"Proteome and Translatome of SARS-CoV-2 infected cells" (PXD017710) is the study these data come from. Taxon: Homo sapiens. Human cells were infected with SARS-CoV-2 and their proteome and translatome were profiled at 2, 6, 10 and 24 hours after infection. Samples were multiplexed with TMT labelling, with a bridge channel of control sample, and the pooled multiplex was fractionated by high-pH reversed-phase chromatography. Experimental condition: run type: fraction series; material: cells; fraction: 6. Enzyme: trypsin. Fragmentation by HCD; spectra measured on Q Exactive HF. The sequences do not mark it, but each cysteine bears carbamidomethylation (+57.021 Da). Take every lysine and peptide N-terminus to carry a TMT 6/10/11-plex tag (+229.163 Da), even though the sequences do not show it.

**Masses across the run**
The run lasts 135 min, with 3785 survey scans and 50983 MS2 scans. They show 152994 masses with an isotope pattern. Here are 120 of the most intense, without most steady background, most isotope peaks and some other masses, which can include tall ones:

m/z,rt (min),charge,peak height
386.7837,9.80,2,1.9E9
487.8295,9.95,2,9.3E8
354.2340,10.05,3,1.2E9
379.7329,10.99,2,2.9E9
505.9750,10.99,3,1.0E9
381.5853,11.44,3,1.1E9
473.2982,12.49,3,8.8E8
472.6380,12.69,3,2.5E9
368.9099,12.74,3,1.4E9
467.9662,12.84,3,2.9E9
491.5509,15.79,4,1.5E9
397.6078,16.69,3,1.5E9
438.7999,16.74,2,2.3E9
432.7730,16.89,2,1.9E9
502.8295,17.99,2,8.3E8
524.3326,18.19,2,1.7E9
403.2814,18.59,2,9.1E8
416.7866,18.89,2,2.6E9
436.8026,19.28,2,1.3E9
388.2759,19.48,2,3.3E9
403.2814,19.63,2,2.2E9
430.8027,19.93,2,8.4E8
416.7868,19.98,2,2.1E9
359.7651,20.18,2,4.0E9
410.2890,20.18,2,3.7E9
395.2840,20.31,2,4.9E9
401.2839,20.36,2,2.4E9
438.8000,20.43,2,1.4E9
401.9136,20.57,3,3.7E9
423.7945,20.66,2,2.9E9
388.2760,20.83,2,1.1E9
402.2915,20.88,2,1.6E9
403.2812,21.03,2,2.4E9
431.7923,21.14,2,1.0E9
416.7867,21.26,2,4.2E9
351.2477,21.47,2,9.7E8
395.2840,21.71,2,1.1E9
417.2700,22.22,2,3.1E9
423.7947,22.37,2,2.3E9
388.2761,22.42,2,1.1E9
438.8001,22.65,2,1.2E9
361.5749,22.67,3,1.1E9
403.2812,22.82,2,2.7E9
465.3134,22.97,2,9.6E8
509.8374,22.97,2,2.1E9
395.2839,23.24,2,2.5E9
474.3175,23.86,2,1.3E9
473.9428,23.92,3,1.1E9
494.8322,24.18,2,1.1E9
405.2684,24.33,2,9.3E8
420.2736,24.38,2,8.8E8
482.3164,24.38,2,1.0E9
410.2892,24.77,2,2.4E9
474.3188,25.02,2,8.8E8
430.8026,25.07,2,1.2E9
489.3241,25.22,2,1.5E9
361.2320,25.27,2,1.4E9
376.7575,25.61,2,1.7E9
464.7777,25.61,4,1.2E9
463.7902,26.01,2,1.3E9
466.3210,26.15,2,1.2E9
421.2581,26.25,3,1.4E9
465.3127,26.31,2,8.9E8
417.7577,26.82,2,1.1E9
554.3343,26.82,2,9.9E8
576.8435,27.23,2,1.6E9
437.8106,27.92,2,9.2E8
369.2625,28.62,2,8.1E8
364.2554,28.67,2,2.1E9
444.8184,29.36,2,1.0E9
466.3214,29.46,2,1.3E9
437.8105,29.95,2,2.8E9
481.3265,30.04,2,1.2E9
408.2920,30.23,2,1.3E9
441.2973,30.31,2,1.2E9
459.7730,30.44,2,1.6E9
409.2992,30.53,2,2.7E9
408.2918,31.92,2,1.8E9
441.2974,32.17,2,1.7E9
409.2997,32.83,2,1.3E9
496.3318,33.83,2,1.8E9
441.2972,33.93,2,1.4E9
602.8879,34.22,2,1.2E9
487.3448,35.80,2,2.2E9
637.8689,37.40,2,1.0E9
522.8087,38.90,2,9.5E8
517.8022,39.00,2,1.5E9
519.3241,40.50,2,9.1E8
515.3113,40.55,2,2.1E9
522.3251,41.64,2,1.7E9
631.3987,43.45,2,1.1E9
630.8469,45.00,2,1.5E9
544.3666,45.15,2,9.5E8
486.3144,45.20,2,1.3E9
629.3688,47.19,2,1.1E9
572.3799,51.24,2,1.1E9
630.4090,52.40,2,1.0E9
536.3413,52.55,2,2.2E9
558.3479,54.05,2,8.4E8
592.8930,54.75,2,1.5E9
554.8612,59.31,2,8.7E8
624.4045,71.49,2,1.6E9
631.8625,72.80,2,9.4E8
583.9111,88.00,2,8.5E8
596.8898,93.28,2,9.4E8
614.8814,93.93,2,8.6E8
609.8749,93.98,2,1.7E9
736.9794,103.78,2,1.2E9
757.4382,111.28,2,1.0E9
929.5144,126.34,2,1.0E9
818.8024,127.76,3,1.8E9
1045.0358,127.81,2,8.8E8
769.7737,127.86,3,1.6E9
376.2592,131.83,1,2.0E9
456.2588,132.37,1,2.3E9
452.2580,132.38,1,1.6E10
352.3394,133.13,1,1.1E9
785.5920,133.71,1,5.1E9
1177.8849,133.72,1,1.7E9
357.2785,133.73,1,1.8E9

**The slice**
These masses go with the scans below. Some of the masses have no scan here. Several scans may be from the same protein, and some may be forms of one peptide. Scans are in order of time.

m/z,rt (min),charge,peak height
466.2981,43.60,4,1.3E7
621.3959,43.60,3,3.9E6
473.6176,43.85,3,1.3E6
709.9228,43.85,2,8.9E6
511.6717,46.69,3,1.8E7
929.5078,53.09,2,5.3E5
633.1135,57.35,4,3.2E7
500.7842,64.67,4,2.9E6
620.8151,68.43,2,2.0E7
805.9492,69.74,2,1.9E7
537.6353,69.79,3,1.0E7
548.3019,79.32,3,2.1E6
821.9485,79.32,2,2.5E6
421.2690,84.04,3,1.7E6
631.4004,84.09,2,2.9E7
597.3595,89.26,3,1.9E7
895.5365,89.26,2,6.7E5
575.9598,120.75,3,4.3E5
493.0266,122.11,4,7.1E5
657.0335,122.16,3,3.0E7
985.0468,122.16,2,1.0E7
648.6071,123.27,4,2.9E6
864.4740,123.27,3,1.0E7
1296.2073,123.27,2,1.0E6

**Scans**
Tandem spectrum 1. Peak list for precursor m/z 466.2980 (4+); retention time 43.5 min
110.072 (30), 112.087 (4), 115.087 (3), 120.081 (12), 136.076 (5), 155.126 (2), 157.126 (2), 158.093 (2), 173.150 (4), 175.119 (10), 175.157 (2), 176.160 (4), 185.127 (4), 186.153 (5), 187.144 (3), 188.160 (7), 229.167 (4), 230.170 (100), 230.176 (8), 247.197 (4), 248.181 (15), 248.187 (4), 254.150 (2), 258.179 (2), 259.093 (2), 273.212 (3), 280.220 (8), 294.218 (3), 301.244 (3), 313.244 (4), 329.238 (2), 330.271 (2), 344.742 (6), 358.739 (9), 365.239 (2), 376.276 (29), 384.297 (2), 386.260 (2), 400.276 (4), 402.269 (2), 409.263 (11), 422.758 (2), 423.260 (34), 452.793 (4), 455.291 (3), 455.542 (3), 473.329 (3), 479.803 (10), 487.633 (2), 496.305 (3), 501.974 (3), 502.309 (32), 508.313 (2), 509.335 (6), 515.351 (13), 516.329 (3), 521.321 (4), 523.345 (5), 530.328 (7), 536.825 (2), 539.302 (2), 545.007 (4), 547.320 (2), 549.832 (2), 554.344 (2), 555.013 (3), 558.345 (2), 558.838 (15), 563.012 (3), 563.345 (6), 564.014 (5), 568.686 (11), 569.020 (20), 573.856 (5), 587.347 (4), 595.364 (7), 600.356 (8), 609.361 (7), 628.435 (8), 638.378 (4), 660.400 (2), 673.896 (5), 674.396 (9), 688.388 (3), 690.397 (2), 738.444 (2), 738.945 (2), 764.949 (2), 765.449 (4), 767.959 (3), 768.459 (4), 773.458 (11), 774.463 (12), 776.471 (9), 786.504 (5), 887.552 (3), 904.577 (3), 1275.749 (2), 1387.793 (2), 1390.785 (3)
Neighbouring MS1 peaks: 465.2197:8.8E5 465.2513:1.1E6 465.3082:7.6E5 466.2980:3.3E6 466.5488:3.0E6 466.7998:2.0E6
Putative peptide: KEEITGTLRK
Confidence in the match: 99%
Protein: Talin-1 (TLN1, Q9Y490)
Ion assignments:
- 230.170: intact tag
- 423.260: b3++
- 376.276: y1+
- 558.838: b6++
- 515.351: y2-NH3+
- 479.803: b4++
- 358.739: b2++
- 600.356: b7-H2O++
- 628.435: y3-NH3+
- 530.328: b5++
- 609.361: b7++
- 509.335: y7++
- 573.856: y8++
- 786.504: y5-NH3+
- 638.378: y9++
- 452.793: y6++
- 112.087: R-NH3 immonium
- 521.321: b5-H2O++
- 887.552: y6-NH3+
- 496.305: b9+++
- 904.577: y6+
- 294.218: b1++
- 258.179: y2-NH3++
- 549.832: b6-H2O++
- 1275.749: y9+
- 402.269: y5++

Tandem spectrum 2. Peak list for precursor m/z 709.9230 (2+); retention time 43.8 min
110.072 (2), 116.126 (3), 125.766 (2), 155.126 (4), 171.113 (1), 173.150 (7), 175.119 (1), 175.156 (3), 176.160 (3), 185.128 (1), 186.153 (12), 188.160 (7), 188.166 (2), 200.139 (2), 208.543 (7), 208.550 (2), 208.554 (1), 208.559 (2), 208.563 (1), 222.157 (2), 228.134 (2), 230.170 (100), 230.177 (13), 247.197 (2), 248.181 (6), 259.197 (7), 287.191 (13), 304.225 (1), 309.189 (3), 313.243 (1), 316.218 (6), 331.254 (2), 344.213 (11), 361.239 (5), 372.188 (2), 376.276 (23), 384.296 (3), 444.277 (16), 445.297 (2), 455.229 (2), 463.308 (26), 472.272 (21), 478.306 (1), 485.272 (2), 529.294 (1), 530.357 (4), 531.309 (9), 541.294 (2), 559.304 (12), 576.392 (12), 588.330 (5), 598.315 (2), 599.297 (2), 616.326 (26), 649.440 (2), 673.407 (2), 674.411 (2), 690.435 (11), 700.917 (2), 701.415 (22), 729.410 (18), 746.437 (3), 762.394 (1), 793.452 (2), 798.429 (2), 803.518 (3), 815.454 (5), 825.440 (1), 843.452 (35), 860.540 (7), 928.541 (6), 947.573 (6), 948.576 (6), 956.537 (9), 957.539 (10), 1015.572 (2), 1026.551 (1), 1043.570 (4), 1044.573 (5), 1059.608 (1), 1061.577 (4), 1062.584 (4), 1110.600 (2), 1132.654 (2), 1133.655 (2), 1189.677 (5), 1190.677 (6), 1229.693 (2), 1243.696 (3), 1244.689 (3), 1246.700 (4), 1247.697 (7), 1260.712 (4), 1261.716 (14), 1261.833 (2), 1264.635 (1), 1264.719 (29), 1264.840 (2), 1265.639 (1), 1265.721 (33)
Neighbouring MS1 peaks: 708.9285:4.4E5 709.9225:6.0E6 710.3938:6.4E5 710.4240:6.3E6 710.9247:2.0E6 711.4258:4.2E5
Putative peptide: GGQSGLNLSK
Confidence in the match: 99%
Protein: Lymphoid-specific helicase (HELLS, Q9NRZ9)
Ion assignments:
- 230.170: intact tag
- 843.452: b7+
- 463.308: y2+
- 616.326: b5+
- 376.276: y1+
- 701.415: parent-NH3++
- 472.272: b3+
- 729.410: b6+
- 444.277: a3+
- 287.191: b1+
- 559.304: b4+
- 576.392: y3+
- 344.213: b2+
- 690.435: y4+
- 957.539: b8+ 13C
- 956.537: b8+
- 531.309: a4+
- 259.197: a1+
- 860.540: y6+
- 948.576: y7+ 13C
- 316.218: a2+
- 947.573: y7+
- 928.541: a8+
- 1044.573: b9+ 13C
- 815.454: a7+
- 588.330: a5+
- 1043.570: b9+
- 803.518: y5+
- 1133.655: y9+ 13C
- 1132.654: y9+
- 1015.572: a9+
- 673.407: y4-NH3+
- 372.188: int. SGLN
- 541.294: b4-H2O+
- 228.134: int. LN
- 200.139: int. LN-CO
- 598.315: b5-H2O+
- 445.297: y2-H2O+
- 599.297: b5-NH3+
- 700.917: parent-H2O++
- 825.440: b7-H2O+
- 1026.551: b9-NH3+
- 171.113: int. GL

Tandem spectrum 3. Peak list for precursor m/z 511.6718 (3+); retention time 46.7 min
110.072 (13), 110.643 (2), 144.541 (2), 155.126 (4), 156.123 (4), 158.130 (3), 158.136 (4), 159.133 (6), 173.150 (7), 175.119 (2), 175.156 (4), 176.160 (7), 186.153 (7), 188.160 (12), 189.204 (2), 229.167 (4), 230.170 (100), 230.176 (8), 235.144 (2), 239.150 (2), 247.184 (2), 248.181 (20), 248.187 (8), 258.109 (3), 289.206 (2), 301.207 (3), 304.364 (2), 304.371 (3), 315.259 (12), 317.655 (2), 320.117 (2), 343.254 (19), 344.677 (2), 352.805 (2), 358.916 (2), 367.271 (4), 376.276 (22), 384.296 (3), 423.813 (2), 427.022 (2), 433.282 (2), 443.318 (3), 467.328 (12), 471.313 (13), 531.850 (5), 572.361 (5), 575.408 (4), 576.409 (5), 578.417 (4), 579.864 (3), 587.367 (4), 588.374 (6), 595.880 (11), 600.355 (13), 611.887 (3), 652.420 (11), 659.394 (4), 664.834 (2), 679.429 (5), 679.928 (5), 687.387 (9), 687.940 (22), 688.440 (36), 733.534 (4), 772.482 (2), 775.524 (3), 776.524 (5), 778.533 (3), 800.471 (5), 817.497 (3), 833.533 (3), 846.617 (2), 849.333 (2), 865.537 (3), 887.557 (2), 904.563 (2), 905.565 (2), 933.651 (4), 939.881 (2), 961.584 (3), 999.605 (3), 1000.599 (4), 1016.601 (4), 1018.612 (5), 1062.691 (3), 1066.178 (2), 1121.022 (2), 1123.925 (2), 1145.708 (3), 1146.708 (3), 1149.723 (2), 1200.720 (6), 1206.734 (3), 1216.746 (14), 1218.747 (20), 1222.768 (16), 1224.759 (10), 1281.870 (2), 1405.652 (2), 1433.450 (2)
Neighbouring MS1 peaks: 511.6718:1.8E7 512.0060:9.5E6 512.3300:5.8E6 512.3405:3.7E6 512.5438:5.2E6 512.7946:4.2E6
Putative peptide: LQESLKK
Confidence in the match: 99%
Protein: Pyridoxal-dependent decarboxylase domain-containing protein 1 (PDXDC1, Q6P996) (or a close relative)
Ion assignments:
- 230.170: intact tag
- 376.276: y1+
- 343.254: b1+
- 600.355: b3+
- 471.313: b2+
- 315.259: a1+
- 467.328: y4++
- 595.880: y6++
- 687.387: b4+
- 531.850: y5++
- 572.361: a3+
- 800.471: b5+
- 367.271: y2++
- 933.651: y4+
- 587.367: y6-NH3++
- 659.394: a4+
- 733.534: y2+
- 443.318: a2+
- 1062.691: y5+
- 846.617: y3+
- 772.482: a5+
- 423.813: y3++

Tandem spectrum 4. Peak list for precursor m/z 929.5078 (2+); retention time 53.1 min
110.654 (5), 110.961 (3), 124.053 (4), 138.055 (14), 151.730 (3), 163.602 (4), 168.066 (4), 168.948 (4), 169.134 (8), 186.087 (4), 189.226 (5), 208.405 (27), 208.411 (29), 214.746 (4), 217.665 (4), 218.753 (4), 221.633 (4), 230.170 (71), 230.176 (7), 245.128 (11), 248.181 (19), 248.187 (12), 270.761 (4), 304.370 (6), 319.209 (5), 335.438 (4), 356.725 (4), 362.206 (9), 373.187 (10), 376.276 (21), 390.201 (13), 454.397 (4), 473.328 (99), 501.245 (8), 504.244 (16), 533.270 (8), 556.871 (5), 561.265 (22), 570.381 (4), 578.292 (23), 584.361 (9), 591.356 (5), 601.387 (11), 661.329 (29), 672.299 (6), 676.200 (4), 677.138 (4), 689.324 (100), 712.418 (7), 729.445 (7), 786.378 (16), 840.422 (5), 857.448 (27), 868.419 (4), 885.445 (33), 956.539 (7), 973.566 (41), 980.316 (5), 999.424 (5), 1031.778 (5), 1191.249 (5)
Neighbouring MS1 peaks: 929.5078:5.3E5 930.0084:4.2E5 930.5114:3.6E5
Putative peptide: CNGQPVPFQQPK
Confidence in the match: 99%
Protein: Lymphoid-specific helicase (HELLS, Q9NRZ9)
Ion assignments:
- 689.324: b4+
- 473.328: y2+
- 230.170: intact tag
- 973.566: y6+
- 885.445: b6+
- 661.329: a4+
- 857.448: a6+
- 561.265: b3+
- 376.276: y1+
- 786.378: b5+
- 504.244: b2+
- 390.201: b1+
- 245.128: int. PF
- 601.387: y3+
- 373.187: int. PFQ
- 362.206: a1+
- 584.361: y3-NH3+
- 501.245: int. PFQQ
- 533.270: a3+
- 712.418: y4-NH3+
- 729.445: y4+
- 956.539: y6-NH3+
- 672.299: b4-NH3+
- 868.419: b6-NH3+
- 186.087: int. GQ

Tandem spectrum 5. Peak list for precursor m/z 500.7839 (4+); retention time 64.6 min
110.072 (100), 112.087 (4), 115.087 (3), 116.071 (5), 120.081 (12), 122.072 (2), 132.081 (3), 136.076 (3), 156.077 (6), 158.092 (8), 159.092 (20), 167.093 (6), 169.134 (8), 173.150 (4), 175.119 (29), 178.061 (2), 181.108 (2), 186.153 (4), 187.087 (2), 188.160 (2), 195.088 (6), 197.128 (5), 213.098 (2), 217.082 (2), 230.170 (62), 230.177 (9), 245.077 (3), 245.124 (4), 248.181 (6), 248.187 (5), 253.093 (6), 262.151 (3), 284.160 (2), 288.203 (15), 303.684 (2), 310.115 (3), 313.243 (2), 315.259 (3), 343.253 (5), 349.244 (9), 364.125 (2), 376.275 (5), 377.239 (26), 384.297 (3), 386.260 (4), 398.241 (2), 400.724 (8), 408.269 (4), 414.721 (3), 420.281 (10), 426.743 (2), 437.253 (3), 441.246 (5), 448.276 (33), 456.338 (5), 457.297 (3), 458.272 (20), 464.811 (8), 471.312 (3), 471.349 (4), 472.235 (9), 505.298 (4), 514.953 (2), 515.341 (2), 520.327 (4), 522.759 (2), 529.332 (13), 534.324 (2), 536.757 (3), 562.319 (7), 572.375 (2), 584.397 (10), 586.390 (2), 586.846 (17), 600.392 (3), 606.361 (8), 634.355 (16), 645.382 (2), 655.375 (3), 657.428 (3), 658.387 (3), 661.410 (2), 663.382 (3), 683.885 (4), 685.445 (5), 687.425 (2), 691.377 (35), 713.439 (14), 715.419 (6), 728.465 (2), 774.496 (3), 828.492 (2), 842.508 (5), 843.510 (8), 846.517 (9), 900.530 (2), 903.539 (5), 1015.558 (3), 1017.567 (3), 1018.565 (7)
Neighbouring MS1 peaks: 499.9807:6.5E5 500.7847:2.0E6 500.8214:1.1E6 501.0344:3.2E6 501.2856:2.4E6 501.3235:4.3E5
Putative peptide: FAWGHDELKPVSR
Confidence in the match: 99%
Protein: Endoplasmic reticulum mannosyl-oligosaccharide 1,2-alpha-mannosidase (MAN1B1, Q9UKM7)
Ion assignments:
- 110.072: H immonium
- 230.170: intact tag
- 691.377: b4+
- 448.276: b2+
- 175.119: y1+
- 377.239: b1+
- 159.092: W immonium
- 458.272: y4+
- 586.846: y8++
- 634.355: b3+
- 529.332: y7++
- 120.081: F immonium
- 420.281: a2+
- 472.235: b6++
- 349.244: a1+
- 464.811: y6++
- 169.134: int. PV-CO
- 158.092: y1-NH3+
- 606.361: a3+
- 195.088: int. GH
- 167.093: int. GH-CO
- 253.093: int. HD
- 715.419: int. DELK
- 197.128: int. PV
- 441.246: y4-NH3+
- 245.124: y2-NH3+
- 520.327: y7-H2O++
- 408.269: y5++
- 683.885: y10++
- 112.087: R-NH3 immonium
- 471.349: int. LK
- 437.253: y9+++
- 245.077: int. DE
- 536.757: b7++
- 310.115: int. GHD
- 600.392: int. ELK
- 663.382: a4+
- 655.375: y9++
- 414.721: b5++
- 262.151: y2+
- 284.160: int. PVS
- 514.953: b9+++
- 217.082: int. DE-CO

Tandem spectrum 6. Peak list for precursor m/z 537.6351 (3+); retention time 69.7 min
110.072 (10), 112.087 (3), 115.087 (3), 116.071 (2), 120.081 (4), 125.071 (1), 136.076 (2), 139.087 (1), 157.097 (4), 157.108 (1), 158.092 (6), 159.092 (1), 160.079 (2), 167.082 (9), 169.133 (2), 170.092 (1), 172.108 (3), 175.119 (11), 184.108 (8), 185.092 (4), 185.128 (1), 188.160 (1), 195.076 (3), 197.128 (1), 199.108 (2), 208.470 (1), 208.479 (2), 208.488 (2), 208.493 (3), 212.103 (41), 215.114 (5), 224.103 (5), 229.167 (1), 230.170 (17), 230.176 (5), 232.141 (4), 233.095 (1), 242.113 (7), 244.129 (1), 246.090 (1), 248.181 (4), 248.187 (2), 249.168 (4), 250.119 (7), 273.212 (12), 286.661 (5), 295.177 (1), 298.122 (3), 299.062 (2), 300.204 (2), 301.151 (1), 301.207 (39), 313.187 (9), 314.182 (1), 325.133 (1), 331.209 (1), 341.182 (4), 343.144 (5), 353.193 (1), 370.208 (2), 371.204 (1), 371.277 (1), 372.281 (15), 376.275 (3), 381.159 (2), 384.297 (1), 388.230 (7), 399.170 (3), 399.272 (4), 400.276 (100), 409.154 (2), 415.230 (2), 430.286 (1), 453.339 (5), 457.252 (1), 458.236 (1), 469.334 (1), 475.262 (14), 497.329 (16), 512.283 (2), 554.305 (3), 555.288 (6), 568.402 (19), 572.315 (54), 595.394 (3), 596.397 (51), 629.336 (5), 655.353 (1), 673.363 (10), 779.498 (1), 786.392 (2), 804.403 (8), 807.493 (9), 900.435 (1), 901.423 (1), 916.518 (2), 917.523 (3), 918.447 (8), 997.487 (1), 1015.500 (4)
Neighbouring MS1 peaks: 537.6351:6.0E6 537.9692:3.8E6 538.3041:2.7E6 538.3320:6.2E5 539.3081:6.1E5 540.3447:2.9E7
Putative peptide: AVPVPNMTPSGVGR
Confidence in the match: 99%
Protein: Pyridoxal-dependent decarboxylase domain-containing protein 1 (PDXDC1, Q6P996)
Ion assignments:
- 400.276: b2+
- 572.315: y6+
- 596.397: b4+
- 212.103: int. PN
- 301.207: b1+
- 568.402: a4+
- 230.170: intact tag
- 497.329: b3+
- 372.281: a2+
- 475.262: y5+
- 273.212: a1+
- 175.119: y1+
- 673.363: y7+
- 167.082: int. PS-H2O
- 807.493: b6+
- 804.403: y8+
- 918.447: y9+
- 184.108: int. PN-CO
- 242.113: int. PSG
- 388.230: y4+
- 555.288: y6-NH3+
- 158.092: y1-NH3+
- 215.114: y2-NH3+
- 343.144: int. PNM
- 286.661: y6++
- 224.103: int. PSG-H2O
- 341.182: int. PSGV
- 232.141: y2+
- 157.097: int. GV
- 185.092: int. PS
- 1015.500: y10+
- 554.305: y6-H2O+
- 112.087: R-NH3 immonium
- 786.392: y8-H2O+
- 199.108: int. TP
- 169.133: int. VP-CO
- 779.498: a6+
- 997.487: y10-H2O+
- 371.204: y4-NH3+
- 457.252: y5-H2O+
- 314.182: y3-NH3+
- 901.423: y9-NH3+
- 197.128: int. VP
- 655.353: y7-H2O+
- 157.108: y1-H2O+
- 469.334: a3+
- 900.435: y9-H2O+
- 246.090: int. NM
- 458.236: y5-NH3+
- 233.095: int. MT
- 244.129: int. SGV
- 331.209: y3+
- 301.151: int. SGVG

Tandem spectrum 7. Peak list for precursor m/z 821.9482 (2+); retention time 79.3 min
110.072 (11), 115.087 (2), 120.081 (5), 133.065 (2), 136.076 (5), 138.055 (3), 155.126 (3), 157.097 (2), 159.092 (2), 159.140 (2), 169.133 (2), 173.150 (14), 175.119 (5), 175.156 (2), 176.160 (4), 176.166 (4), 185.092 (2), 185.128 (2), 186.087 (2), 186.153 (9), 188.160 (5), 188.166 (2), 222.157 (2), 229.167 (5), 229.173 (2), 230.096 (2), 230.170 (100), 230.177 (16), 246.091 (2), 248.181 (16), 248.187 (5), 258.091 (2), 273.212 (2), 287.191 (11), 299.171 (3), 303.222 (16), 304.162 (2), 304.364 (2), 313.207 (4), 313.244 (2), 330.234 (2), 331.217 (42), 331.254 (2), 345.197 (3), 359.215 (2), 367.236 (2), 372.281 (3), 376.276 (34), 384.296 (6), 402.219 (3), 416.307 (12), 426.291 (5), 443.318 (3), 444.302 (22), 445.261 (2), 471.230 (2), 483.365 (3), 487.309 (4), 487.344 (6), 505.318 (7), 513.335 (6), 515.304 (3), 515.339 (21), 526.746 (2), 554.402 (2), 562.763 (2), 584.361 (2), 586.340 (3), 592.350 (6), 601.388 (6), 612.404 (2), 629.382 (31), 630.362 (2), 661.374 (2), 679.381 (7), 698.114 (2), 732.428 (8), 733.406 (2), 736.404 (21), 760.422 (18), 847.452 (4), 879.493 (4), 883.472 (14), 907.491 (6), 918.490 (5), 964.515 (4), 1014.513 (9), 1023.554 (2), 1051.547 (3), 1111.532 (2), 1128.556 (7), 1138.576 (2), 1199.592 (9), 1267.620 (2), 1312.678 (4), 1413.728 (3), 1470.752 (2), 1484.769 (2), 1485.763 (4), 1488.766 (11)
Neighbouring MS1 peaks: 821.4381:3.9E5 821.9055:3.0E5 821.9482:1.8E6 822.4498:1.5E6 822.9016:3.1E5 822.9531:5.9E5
Putative peptide: TIANMFGSSEK
Confidence in the match: 99%
Protein: Lymphoid-specific helicase (HELLS, Q9NRZ9)
Ion assignments:
- 230.170: intact tag
- 331.217: b1+
- 376.276: y1+
- 629.382: b4+
- 444.302: b2+
- 515.339: b3+
- 736.404: y5+
- 760.422: b5+
- 303.222: a1+
- 883.472: y6+
- 416.307: a2+
- 1199.592: y9+
- 1014.513: y7+
- 732.428: a5+
- 679.381: y4+
- 505.318: y2+
- 1128.556: y8+
- 592.350: y3+
- 907.491: b6+
- 601.388: a4+
- 487.344: a3+
- 426.291: b2-H2O+
- 120.081: F immonium
- 1312.678: y10+
- 879.493: a6+
- 964.515: b7+
- 487.309: y2-H2O+
- 299.171: int. IAN
- 1051.547: b8+
- 1023.554: a8+
- 1267.620: b10+
- 1138.576: b9+
- 185.128: int. IA
- 186.087: int. AN
- 661.374: y4-H2O+
- 1111.532: y8-NH3+
- 246.091: int. NM

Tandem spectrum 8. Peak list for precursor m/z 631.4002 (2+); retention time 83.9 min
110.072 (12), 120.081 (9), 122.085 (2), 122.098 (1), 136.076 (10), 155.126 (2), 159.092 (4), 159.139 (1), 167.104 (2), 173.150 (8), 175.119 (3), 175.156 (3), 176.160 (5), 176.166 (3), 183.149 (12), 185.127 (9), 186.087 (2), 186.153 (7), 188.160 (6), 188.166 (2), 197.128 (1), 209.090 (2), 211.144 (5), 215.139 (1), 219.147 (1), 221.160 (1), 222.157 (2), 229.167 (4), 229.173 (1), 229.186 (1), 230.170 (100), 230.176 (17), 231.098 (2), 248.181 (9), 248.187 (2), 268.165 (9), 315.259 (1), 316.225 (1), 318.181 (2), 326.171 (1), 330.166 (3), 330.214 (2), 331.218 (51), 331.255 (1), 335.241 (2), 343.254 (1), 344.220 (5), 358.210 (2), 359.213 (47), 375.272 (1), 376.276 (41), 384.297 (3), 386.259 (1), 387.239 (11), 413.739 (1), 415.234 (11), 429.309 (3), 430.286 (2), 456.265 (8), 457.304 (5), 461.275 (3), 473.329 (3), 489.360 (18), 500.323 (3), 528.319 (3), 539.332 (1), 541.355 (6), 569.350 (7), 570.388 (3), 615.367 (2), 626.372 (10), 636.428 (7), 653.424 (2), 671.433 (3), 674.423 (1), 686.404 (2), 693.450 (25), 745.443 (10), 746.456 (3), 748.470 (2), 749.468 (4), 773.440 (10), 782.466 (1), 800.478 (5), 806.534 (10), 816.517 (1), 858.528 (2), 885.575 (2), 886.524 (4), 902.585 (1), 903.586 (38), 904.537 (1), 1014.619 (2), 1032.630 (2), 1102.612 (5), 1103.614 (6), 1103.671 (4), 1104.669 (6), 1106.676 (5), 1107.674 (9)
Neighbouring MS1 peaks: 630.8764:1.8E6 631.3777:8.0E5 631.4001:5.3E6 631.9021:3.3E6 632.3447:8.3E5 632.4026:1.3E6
Putative peptide: EPLGFIK
Confidence in the match: 99%
Protein: Synaptophysin-like protein 1 (SYPL1, Q16563) (or a close relative)
Ion assignments:
- 230.170: intact tag
- 331.218: a1+
- 359.213: b1+
- 376.276: y1+
- 903.586: y6+
- 693.450: y4+
- 489.360: y2+
- 183.149: int. PL-CO
- 415.234: int. PLGF
- 626.372: b4+
- 773.440: b5+
- 806.534: y5+
- 745.443: a5+
- 120.081: F immonium
- 268.165: int. PLG
- 456.265: b2+
- 636.428: y3+
- 569.350: b3+
- 541.355: a3+
- 211.144: int. PL
- 886.524: b6+
- 528.319: int. PLGFI
- 858.528: a6+
- 318.181: int. LGF

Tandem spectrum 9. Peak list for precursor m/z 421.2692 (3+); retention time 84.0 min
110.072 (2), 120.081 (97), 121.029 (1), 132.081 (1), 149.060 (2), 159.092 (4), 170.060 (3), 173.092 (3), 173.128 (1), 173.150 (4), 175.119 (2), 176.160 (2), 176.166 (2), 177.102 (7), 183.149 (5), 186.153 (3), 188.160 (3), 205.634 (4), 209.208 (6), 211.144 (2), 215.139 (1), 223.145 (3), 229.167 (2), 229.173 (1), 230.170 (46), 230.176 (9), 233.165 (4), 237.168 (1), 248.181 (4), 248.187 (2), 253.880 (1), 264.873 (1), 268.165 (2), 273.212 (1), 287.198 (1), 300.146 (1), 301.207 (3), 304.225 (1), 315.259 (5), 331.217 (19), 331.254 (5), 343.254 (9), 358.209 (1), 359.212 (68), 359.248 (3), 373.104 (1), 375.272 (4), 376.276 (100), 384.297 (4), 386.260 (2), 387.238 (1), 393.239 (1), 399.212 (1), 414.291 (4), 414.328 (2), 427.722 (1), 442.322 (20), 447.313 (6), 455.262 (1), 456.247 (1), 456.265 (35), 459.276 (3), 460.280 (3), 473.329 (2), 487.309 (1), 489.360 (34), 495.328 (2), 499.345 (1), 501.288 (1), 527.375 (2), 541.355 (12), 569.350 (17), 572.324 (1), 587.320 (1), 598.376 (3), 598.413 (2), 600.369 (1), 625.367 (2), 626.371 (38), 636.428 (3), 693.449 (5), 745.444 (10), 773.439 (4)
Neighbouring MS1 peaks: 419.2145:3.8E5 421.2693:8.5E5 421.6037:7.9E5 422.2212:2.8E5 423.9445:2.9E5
Same neutral mass as scan 8, in a different charge state and at about the same time. The peaks in common include scan 8's b2+, b3+, b4+, b5+, y1+, y2+, y3+ and y4+.
Putative peptide: EPLGFIK
Confidence in the match: 99%
Protein: Synaptophysin-like protein 1 (SYPL1, Q16563) (or a close relative)
Ion assignments:
- 376.276: y1+
- 120.081: F immonium
- 359.212: b1+
- 230.170: intact tag
- 626.371: b4+
- 456.265: b2+
- 489.360: y2+
- 331.217: a1+
- 569.350: b3+
- 541.355: a3+
- 745.444: a5+
- 183.149: int. PL-CO
- 693.449: y4+
- 773.439: b5+
- 359.248: y1-NH3+
- 598.376: a4+
- 636.428: y3+
- 268.165: int. PLG
- 211.144: int. PL

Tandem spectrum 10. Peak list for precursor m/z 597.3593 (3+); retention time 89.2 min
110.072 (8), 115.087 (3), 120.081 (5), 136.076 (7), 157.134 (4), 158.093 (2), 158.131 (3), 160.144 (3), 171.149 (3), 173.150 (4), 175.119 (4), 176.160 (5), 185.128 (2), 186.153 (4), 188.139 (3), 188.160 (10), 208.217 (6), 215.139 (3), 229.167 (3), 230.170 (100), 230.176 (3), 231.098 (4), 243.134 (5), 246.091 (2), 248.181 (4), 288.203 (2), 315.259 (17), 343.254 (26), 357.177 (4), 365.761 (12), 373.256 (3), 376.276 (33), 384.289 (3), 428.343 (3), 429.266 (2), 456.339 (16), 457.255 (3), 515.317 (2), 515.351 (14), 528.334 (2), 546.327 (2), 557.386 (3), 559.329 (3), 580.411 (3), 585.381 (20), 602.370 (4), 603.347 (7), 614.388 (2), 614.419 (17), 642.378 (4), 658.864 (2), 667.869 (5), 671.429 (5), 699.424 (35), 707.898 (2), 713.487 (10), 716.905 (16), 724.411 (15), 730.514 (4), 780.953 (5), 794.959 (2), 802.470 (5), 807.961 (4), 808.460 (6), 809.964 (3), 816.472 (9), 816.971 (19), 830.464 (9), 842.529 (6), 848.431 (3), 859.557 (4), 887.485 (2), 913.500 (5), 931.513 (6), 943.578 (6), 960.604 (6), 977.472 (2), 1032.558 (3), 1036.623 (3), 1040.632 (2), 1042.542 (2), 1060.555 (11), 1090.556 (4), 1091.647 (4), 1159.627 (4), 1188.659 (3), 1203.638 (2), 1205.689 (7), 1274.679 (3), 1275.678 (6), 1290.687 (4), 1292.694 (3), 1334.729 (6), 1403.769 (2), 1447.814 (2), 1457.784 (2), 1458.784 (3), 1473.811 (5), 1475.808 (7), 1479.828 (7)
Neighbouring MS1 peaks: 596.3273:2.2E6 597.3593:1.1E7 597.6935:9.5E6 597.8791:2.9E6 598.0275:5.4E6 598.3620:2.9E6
Putative peptide: LLENMTEVVRK
Confidence in the match: 99%
Protein: Pyridoxal-dependent decarboxylase domain-containing protein 1 (PDXDC1, Q6P996)
Ion assignments:
- 230.170: intact tag
- 699.424: b4+
- 376.276: y1+
- 343.254: b1+
- 585.381: b3+
- 614.419: y3-NH3+
- 315.259: a1+
- 456.339: b2+
- 724.411: y10++
- 515.351: y2-NH3+
- 365.761: y4++
- 1060.555: b7+
- 713.487: y4-NH3+
- 830.464: b5+
- 603.347: y8++
- 1205.689: y8+
- 1334.729: y9+
- 960.604: y6+
- 931.513: b6+
- 842.529: y5-NH3+
- 943.578: y6-NH3+
- 667.869: y9++
- 243.134: int. LE
- 802.470: a5+
- 671.429: a4+
- 913.500: b6-H2O+
- 231.098: int. TE
- 859.557: y5+
- 1159.627: b8+
- 1091.647: y7+
- 730.514: y4+
- 357.177: int. LEN
- 1188.659: y8-NH3+
- 428.343: a2+
- 557.386: a3+
- 1032.558: a7+
- 215.139: int. LE-CO
- 1447.814: y10+
- 1042.542: b7-H2O+
- 546.327: y7++
- 707.898: b10++
- 246.091: int. NM
- 658.864: y9-H2O++

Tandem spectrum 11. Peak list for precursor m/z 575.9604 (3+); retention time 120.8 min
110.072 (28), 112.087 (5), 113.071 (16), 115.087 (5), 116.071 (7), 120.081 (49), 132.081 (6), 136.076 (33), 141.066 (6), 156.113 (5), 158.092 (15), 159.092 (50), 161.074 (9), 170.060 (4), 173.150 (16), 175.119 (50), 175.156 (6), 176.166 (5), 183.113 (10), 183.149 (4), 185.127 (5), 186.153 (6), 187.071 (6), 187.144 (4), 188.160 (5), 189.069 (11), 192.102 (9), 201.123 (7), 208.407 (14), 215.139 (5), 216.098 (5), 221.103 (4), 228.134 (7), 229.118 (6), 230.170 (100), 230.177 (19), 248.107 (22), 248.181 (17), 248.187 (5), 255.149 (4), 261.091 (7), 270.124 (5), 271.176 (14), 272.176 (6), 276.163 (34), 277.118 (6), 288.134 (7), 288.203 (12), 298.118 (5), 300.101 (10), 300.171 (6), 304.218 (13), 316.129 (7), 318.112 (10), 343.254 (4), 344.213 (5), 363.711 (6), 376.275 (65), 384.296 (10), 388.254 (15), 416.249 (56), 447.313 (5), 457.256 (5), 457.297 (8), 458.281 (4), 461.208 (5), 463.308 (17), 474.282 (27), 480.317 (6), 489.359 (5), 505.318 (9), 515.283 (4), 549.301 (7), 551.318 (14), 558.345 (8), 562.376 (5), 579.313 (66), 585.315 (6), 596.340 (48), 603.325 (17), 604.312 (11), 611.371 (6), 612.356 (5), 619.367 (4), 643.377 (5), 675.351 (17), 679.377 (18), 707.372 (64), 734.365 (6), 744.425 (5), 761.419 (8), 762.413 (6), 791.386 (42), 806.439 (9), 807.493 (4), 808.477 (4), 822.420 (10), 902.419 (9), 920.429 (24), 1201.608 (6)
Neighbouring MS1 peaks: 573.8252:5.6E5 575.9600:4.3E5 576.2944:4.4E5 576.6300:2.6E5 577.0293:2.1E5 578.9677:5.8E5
Putative peptide: WYQVEGMEWLR
Confidence in the match: 99%
Protein: Lymphoid-specific helicase (HELLS, Q9NRZ9)
Ion assignments:
- 230.170: intact tag
- 579.313: b2+
- 707.372: b3+
- 416.249: b1+
- 175.119: y1+
- 159.092: W immonium
- 791.386: y6+
- 136.076: Y immonium
- 474.282: y3+
- 920.429: y7+
- 679.377: a3+
- 603.325: y4+
- 388.254: a1+
- 158.092: y1-NH3+
- 271.176: y2-NH3+
- 551.318: a2+
- 288.203: y2+
- 318.112: int. EGM
- 300.101: int. EGM-H2O
- 902.419: y7-H2O+
- 806.439: b4+
- 734.365: y5+
- 585.315: y4-H2O+
- 112.087: R-NH3 immonium
- 457.256: y3-NH3+

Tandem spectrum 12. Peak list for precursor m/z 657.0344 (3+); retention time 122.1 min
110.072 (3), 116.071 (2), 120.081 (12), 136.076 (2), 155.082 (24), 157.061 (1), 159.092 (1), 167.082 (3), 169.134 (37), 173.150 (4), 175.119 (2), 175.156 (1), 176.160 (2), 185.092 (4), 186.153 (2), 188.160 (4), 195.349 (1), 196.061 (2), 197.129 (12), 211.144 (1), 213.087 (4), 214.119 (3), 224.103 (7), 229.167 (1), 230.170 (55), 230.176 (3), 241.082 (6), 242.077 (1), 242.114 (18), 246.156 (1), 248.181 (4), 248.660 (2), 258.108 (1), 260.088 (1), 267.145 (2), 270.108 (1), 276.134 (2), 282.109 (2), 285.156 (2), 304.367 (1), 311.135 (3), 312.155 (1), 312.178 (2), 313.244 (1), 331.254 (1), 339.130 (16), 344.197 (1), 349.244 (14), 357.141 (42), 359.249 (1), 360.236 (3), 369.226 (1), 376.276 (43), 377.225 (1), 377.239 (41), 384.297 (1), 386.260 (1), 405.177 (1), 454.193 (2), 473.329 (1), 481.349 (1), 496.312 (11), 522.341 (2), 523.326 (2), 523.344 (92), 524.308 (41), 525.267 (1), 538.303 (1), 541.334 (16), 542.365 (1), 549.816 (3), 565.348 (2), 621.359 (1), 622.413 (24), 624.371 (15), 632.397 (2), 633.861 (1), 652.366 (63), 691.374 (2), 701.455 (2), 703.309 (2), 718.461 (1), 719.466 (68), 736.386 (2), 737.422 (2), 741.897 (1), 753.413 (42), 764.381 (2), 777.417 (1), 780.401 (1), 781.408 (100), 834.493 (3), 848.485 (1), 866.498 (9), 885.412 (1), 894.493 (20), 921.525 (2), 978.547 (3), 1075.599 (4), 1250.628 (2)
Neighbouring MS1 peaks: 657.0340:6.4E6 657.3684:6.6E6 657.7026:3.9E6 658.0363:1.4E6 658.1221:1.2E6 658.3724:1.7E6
Putative peptide: FFQELPGSDPVFK
Confidence in the match: 99%
Protein: Pyridoxal-dependent decarboxylase domain-containing protein 1 (PDXDC1, Q6P996) (or a close relative)
Ion assignments:
- 781.408: b4+
- 523.344: y2+
- 719.466: y4+
- 652.366: b3+
- 230.170: intact tag
- 376.276: y1+
- 357.141: int. PGSD
- 753.413: a4+
- 524.308: b2+
- 377.239: b1+
- 169.134: int. PV-CO
- 155.082: int. PG
- 622.413: y3+
- 894.493: b5+
- 242.114: int. PGS
- 624.371: a3+
- 349.244: a1+
- 120.081: F immonium
- 197.129: int. PV
- 496.312: a2+
- 866.498: a5+
- 224.103: int. PGS-H2O
- 1075.599: y8+
- 213.087: int. DP
- 185.092: int. DP-CO
- 360.236: y4++
- 978.547: y7+
- 834.493: y5+
- 276.134: int. FQ
- 1250.628: b9+
- 764.381: b4-NH3+
- 701.455: y4-H2O+
- 921.525: y6+
- 454.193: int. PGSDP
- 359.249: y1-NH3+
- 538.303: y8++
- 312.155: int. DPV
- 260.088: int. GSD
- 211.144: int. LP
- 405.177: int. FQE
- 344.197: int. PVF
- 242.077: int. GSD-H2O
- 258.108: int. QE

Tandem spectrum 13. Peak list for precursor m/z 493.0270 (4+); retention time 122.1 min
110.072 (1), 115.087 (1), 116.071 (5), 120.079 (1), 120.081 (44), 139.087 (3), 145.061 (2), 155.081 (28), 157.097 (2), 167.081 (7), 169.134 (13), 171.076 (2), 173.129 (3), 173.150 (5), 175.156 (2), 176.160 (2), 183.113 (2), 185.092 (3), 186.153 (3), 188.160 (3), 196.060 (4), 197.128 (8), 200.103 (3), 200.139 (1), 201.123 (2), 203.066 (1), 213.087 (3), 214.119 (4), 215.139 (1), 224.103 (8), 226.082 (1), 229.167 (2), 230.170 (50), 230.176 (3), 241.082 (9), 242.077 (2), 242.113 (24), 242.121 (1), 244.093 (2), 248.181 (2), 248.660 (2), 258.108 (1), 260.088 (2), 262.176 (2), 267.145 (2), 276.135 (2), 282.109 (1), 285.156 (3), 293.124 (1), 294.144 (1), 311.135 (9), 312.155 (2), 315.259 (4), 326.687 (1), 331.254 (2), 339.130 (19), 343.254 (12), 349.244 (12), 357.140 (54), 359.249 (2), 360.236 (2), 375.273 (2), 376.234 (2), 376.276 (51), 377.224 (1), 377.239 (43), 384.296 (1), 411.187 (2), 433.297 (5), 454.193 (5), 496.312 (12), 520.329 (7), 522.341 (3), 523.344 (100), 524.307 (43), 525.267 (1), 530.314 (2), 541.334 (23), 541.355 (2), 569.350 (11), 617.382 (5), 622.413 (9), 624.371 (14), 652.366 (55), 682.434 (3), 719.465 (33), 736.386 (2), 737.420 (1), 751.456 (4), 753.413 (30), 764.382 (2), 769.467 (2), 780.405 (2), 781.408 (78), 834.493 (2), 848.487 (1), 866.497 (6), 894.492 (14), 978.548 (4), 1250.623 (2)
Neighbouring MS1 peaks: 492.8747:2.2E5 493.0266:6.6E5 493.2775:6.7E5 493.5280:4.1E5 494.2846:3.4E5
The same neutral mass as scan 12, at another charge and at about the same time. Recurring here: that scan's b9+, y1+, y2+, y3+, y4+, y4++, y5+ and y7+.
Putative peptide: FFQELPGSDPVFK
Confidence in the match: 99%
Protein: Pyridoxal-dependent decarboxylase domain-containing protein 1 (PDXDC1, Q6P996) (or a close relative)
Ion assignments:
- 523.344: y2+
- 781.408: b4+
- 652.366: b3+
- 357.140: int. PGSD
- 376.276: y1+
- 230.170: intact tag
- 120.081: F immonium
- 524.307: b2+
- 377.239: b1+
- 719.465: y4+
- 753.413: a4+
- 155.081: int. PG
- 242.113: int. PGS
- 894.492: b5+
- 624.371: a3+
- 169.134: int. PV-CO
- 349.244: a1+
- 496.312: a2+
- 622.413: y3+
- 224.103: int. PGS-H2O
- 197.128: int. PV
- 866.497: a5+
- 454.193: int. PGSDP
- 978.548: y7+
- 185.092: int. DP-CO
- 213.087: int. DP
- 764.382: b4-NH3+
- 242.077: int. GSD-H2O
- 834.493: y5+
- 312.155: int. DPV
- 260.088: int. GSD
- 1250.623: b9+
- 276.135: int. FQ
- 262.176: y2++
- 359.249: y1-NH3+
- 145.061: int. GS
- 360.236: y4++
- 258.108: int. QE
- 203.066: int. SD

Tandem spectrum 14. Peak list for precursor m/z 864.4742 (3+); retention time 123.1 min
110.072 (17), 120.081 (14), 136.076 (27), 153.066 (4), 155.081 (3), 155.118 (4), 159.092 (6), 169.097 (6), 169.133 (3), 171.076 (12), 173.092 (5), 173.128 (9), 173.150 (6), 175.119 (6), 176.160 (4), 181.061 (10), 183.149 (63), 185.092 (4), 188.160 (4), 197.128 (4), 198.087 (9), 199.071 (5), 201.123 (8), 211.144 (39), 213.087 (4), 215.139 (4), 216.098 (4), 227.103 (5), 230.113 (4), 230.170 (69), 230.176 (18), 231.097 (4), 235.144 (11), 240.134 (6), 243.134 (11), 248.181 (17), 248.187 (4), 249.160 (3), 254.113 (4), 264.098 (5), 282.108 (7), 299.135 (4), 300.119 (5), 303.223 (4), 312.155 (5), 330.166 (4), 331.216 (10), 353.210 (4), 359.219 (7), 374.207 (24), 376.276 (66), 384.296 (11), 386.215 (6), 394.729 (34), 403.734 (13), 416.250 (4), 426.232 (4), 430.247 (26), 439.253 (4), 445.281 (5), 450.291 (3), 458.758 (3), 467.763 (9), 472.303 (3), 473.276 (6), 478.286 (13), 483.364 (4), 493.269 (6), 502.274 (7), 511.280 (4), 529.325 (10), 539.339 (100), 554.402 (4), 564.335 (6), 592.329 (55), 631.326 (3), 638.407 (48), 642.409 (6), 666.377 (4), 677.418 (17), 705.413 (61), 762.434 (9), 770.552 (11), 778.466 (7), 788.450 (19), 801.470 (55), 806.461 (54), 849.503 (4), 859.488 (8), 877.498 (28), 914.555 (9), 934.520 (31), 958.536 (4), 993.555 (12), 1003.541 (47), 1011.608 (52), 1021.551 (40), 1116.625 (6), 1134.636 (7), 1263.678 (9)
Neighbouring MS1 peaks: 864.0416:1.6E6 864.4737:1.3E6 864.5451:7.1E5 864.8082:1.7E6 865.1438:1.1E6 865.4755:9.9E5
Putative peptide: TFNLTAGSLESTEPIYVYK
Confidence in the match: 99%
Protein: Pyridoxal-dependent decarboxylase domain-containing protein 1 (PDXDC1, Q6P996)
Ion assignments:
- 539.339: y2+
- 230.170: intact tag
- 376.276: y1+
- 183.149: int. PI-CO
- 705.413: b4+
- 801.470: y4+
- 592.329: b3+
- 806.461: b5+
- 1011.608: y6+
- 638.407: y3+
- 1003.541: b8-H2O+
- 1021.551: b8+
- 211.144: int. PI
- 934.520: b7+
- 877.498: b6+
- 136.076: Y immonium
- 374.207: int. PIY
- 788.450: b5-H2O+
- 677.418: a4+
- 120.081: F immonium
- 478.286: b2+
- 993.555: a8+
- 243.134: int. LE
- 331.216: b1+
- 198.087: int. AGS-H2O
- 173.128: int. SL-CO
- 1263.678: b10+
- 914.555: y5+
- 201.123: int. SL
- 859.488: b6-H2O+
- 1134.636: b9+
- 778.466: a5+
- 564.335: a3+
- 1116.625: b9-H2O+
- 473.276: int. PIYV
- 173.092: int. TA
- 227.103: int. EP
- 312.155: int. SLE-H2O
- 213.087: int. TE-H2O
- 197.128: int. LT-H2O
- 849.503: a6+
- 216.098: int. AGS
- 303.223: a1+
- 231.097: int. TE
- 215.139: int. LT
- 230.113: int. TAG
- 330.166: int. SLE
- 155.081: int. TA-H2O
- 450.291: a2+

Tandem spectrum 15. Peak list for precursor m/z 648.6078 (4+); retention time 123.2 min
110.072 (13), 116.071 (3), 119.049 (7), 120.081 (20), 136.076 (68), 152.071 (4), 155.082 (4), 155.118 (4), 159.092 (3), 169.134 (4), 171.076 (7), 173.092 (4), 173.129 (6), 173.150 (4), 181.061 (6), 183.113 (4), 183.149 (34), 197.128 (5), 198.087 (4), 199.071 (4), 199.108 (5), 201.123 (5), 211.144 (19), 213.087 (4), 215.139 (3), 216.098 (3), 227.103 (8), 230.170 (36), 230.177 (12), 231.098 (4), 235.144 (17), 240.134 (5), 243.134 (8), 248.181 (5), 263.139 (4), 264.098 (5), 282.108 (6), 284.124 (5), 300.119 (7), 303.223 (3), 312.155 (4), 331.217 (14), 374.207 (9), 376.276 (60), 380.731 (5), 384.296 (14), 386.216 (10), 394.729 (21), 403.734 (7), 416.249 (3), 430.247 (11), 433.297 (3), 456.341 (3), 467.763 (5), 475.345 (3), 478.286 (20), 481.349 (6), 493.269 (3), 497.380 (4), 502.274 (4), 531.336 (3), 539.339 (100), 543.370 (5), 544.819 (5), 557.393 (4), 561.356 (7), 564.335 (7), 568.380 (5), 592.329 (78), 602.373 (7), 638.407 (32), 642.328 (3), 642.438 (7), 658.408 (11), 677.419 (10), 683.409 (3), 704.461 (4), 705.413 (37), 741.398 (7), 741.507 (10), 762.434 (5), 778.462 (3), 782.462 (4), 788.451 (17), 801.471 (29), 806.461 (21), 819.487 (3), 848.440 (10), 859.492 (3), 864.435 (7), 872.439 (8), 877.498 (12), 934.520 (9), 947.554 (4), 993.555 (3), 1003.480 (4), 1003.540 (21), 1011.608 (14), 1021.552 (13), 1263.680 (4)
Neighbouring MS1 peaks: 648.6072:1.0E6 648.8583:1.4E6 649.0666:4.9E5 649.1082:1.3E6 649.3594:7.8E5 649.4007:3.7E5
Same neutral mass as scan 14, at another charge and at about the same time. Shared peaks include scan 14's b7+, b8+, b10+, y1+, y2+, y3+, y4+ and y6+.
Putative peptide: TFNLTAGSLESTEPIYVYK
Confidence in the match: 99%
Protein: Pyridoxal-dependent decarboxylase domain-containing protein 1 (PDXDC1, Q6P996)
Ion assignments:
- 539.339: y2+
- 592.329: b3+
- 136.076: Y immonium
- 376.276: y1+
- 705.413: b4+
- 230.170: intact tag
- 183.149: int. PI-CO
- 638.407: y3+
- 801.471: y4+
- 806.461: b5+
- 1003.540: b8-H2O+
- 120.081: F immonium
- 478.286: b2+
- 211.144: int. PI
- 235.144: int. YV-CO
- 788.451: b5-H2O+
- 331.217: b1+
- 1011.608: y6+
- 1021.552: b8+
- 877.498: b6+
- 677.419: a4+
- 374.207: int. PIY
- 934.520: b7+
- 243.134: int. LE
- 227.103: int. EP
- 564.335: a3+
- 173.129: int. SL-CO
- 199.108: int. EP-CO
- 201.123: int. SL
- 197.128: int. LT-H2O
- 198.087: int. AGS-H2O
- 155.082: int. TA-H2O
- 263.139: int. YV
- 173.092: int. TA
- 213.087: int. TE-H2O
- 183.113: int. SL-H2O
- 1263.680: b10+
- 231.098: int. TE
- 215.139: int. LT
- 993.555: a8+
- 859.492: b6-H2O+
- 303.223: a1+
- 216.098: int. AGS
- 778.462: a5+

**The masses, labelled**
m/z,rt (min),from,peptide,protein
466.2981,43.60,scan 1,KEEITGTLRK,TLN1
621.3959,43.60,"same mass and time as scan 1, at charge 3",KEEITGTLRK,TLN1
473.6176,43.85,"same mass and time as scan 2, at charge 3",GGQSGLNLSK,HELLS
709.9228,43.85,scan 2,GGQSGLNLSK,HELLS
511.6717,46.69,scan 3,LQESLKK,PDXDC1 (or a close relative)
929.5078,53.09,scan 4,CNGQPVPFQQPK,HELLS
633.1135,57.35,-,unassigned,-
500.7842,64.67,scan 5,FAWGHDELKPVSR,MAN1B1
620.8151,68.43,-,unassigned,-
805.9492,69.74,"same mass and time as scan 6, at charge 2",AVPVPNMTPSGVGR,PDXDC1
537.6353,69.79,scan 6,AVPVPNMTPSGVGR,PDXDC1
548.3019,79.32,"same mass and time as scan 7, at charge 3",TIANMFGSSEK,HELLS
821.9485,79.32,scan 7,TIANMFGSSEK,HELLS
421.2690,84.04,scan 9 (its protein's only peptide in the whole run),EPLGFIK,SYPL1 (or a close relative) (rests on one peptide)
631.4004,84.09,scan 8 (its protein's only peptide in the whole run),EPLGFIK,SYPL1 (or a close relative) (rests on one peptide)
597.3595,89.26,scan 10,LLENMTEVVRK,PDXDC1
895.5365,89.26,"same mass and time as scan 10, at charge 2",LLENMTEVVRK,PDXDC1
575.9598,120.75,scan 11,WYQVEGMEWLR,HELLS
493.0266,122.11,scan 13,FFQELPGSDPVFK,PDXDC1 (or a close relative)
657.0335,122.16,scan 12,FFQELPGSDPVFK,PDXDC1 (or a close relative)
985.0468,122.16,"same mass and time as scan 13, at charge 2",FFQELPGSDPVFK,PDXDC1 (or a close relative)
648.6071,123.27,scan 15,TFNLTAGSLESTEPIYVYK,PDXDC1
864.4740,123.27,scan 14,TFNLTAGSLESTEPIYVYK,PDXDC1
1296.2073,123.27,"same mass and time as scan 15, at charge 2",TFNLTAGSLESTEPIYVYK,PDXDC1

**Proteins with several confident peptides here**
- Scans 2, 4, 7 and 11: 4 peptides of Lymphoid-specific helicase (HELLS, Q9NRZ9). These scans cover residues 205-216, 225-235, 487-497 and 754-763 of its 838 residues.
- Scans 3, 6, 10, 12, 13, 14 and 15: 5 peptides of Pyridoxal-dependent decarboxylase domain-containing protein 1 (PDXDC1, Q6P996). These scans cover residues 367-373, 394-420, 605-615 and 662-680 of its 788 residues. 2 of the peptides could also come from a close relative.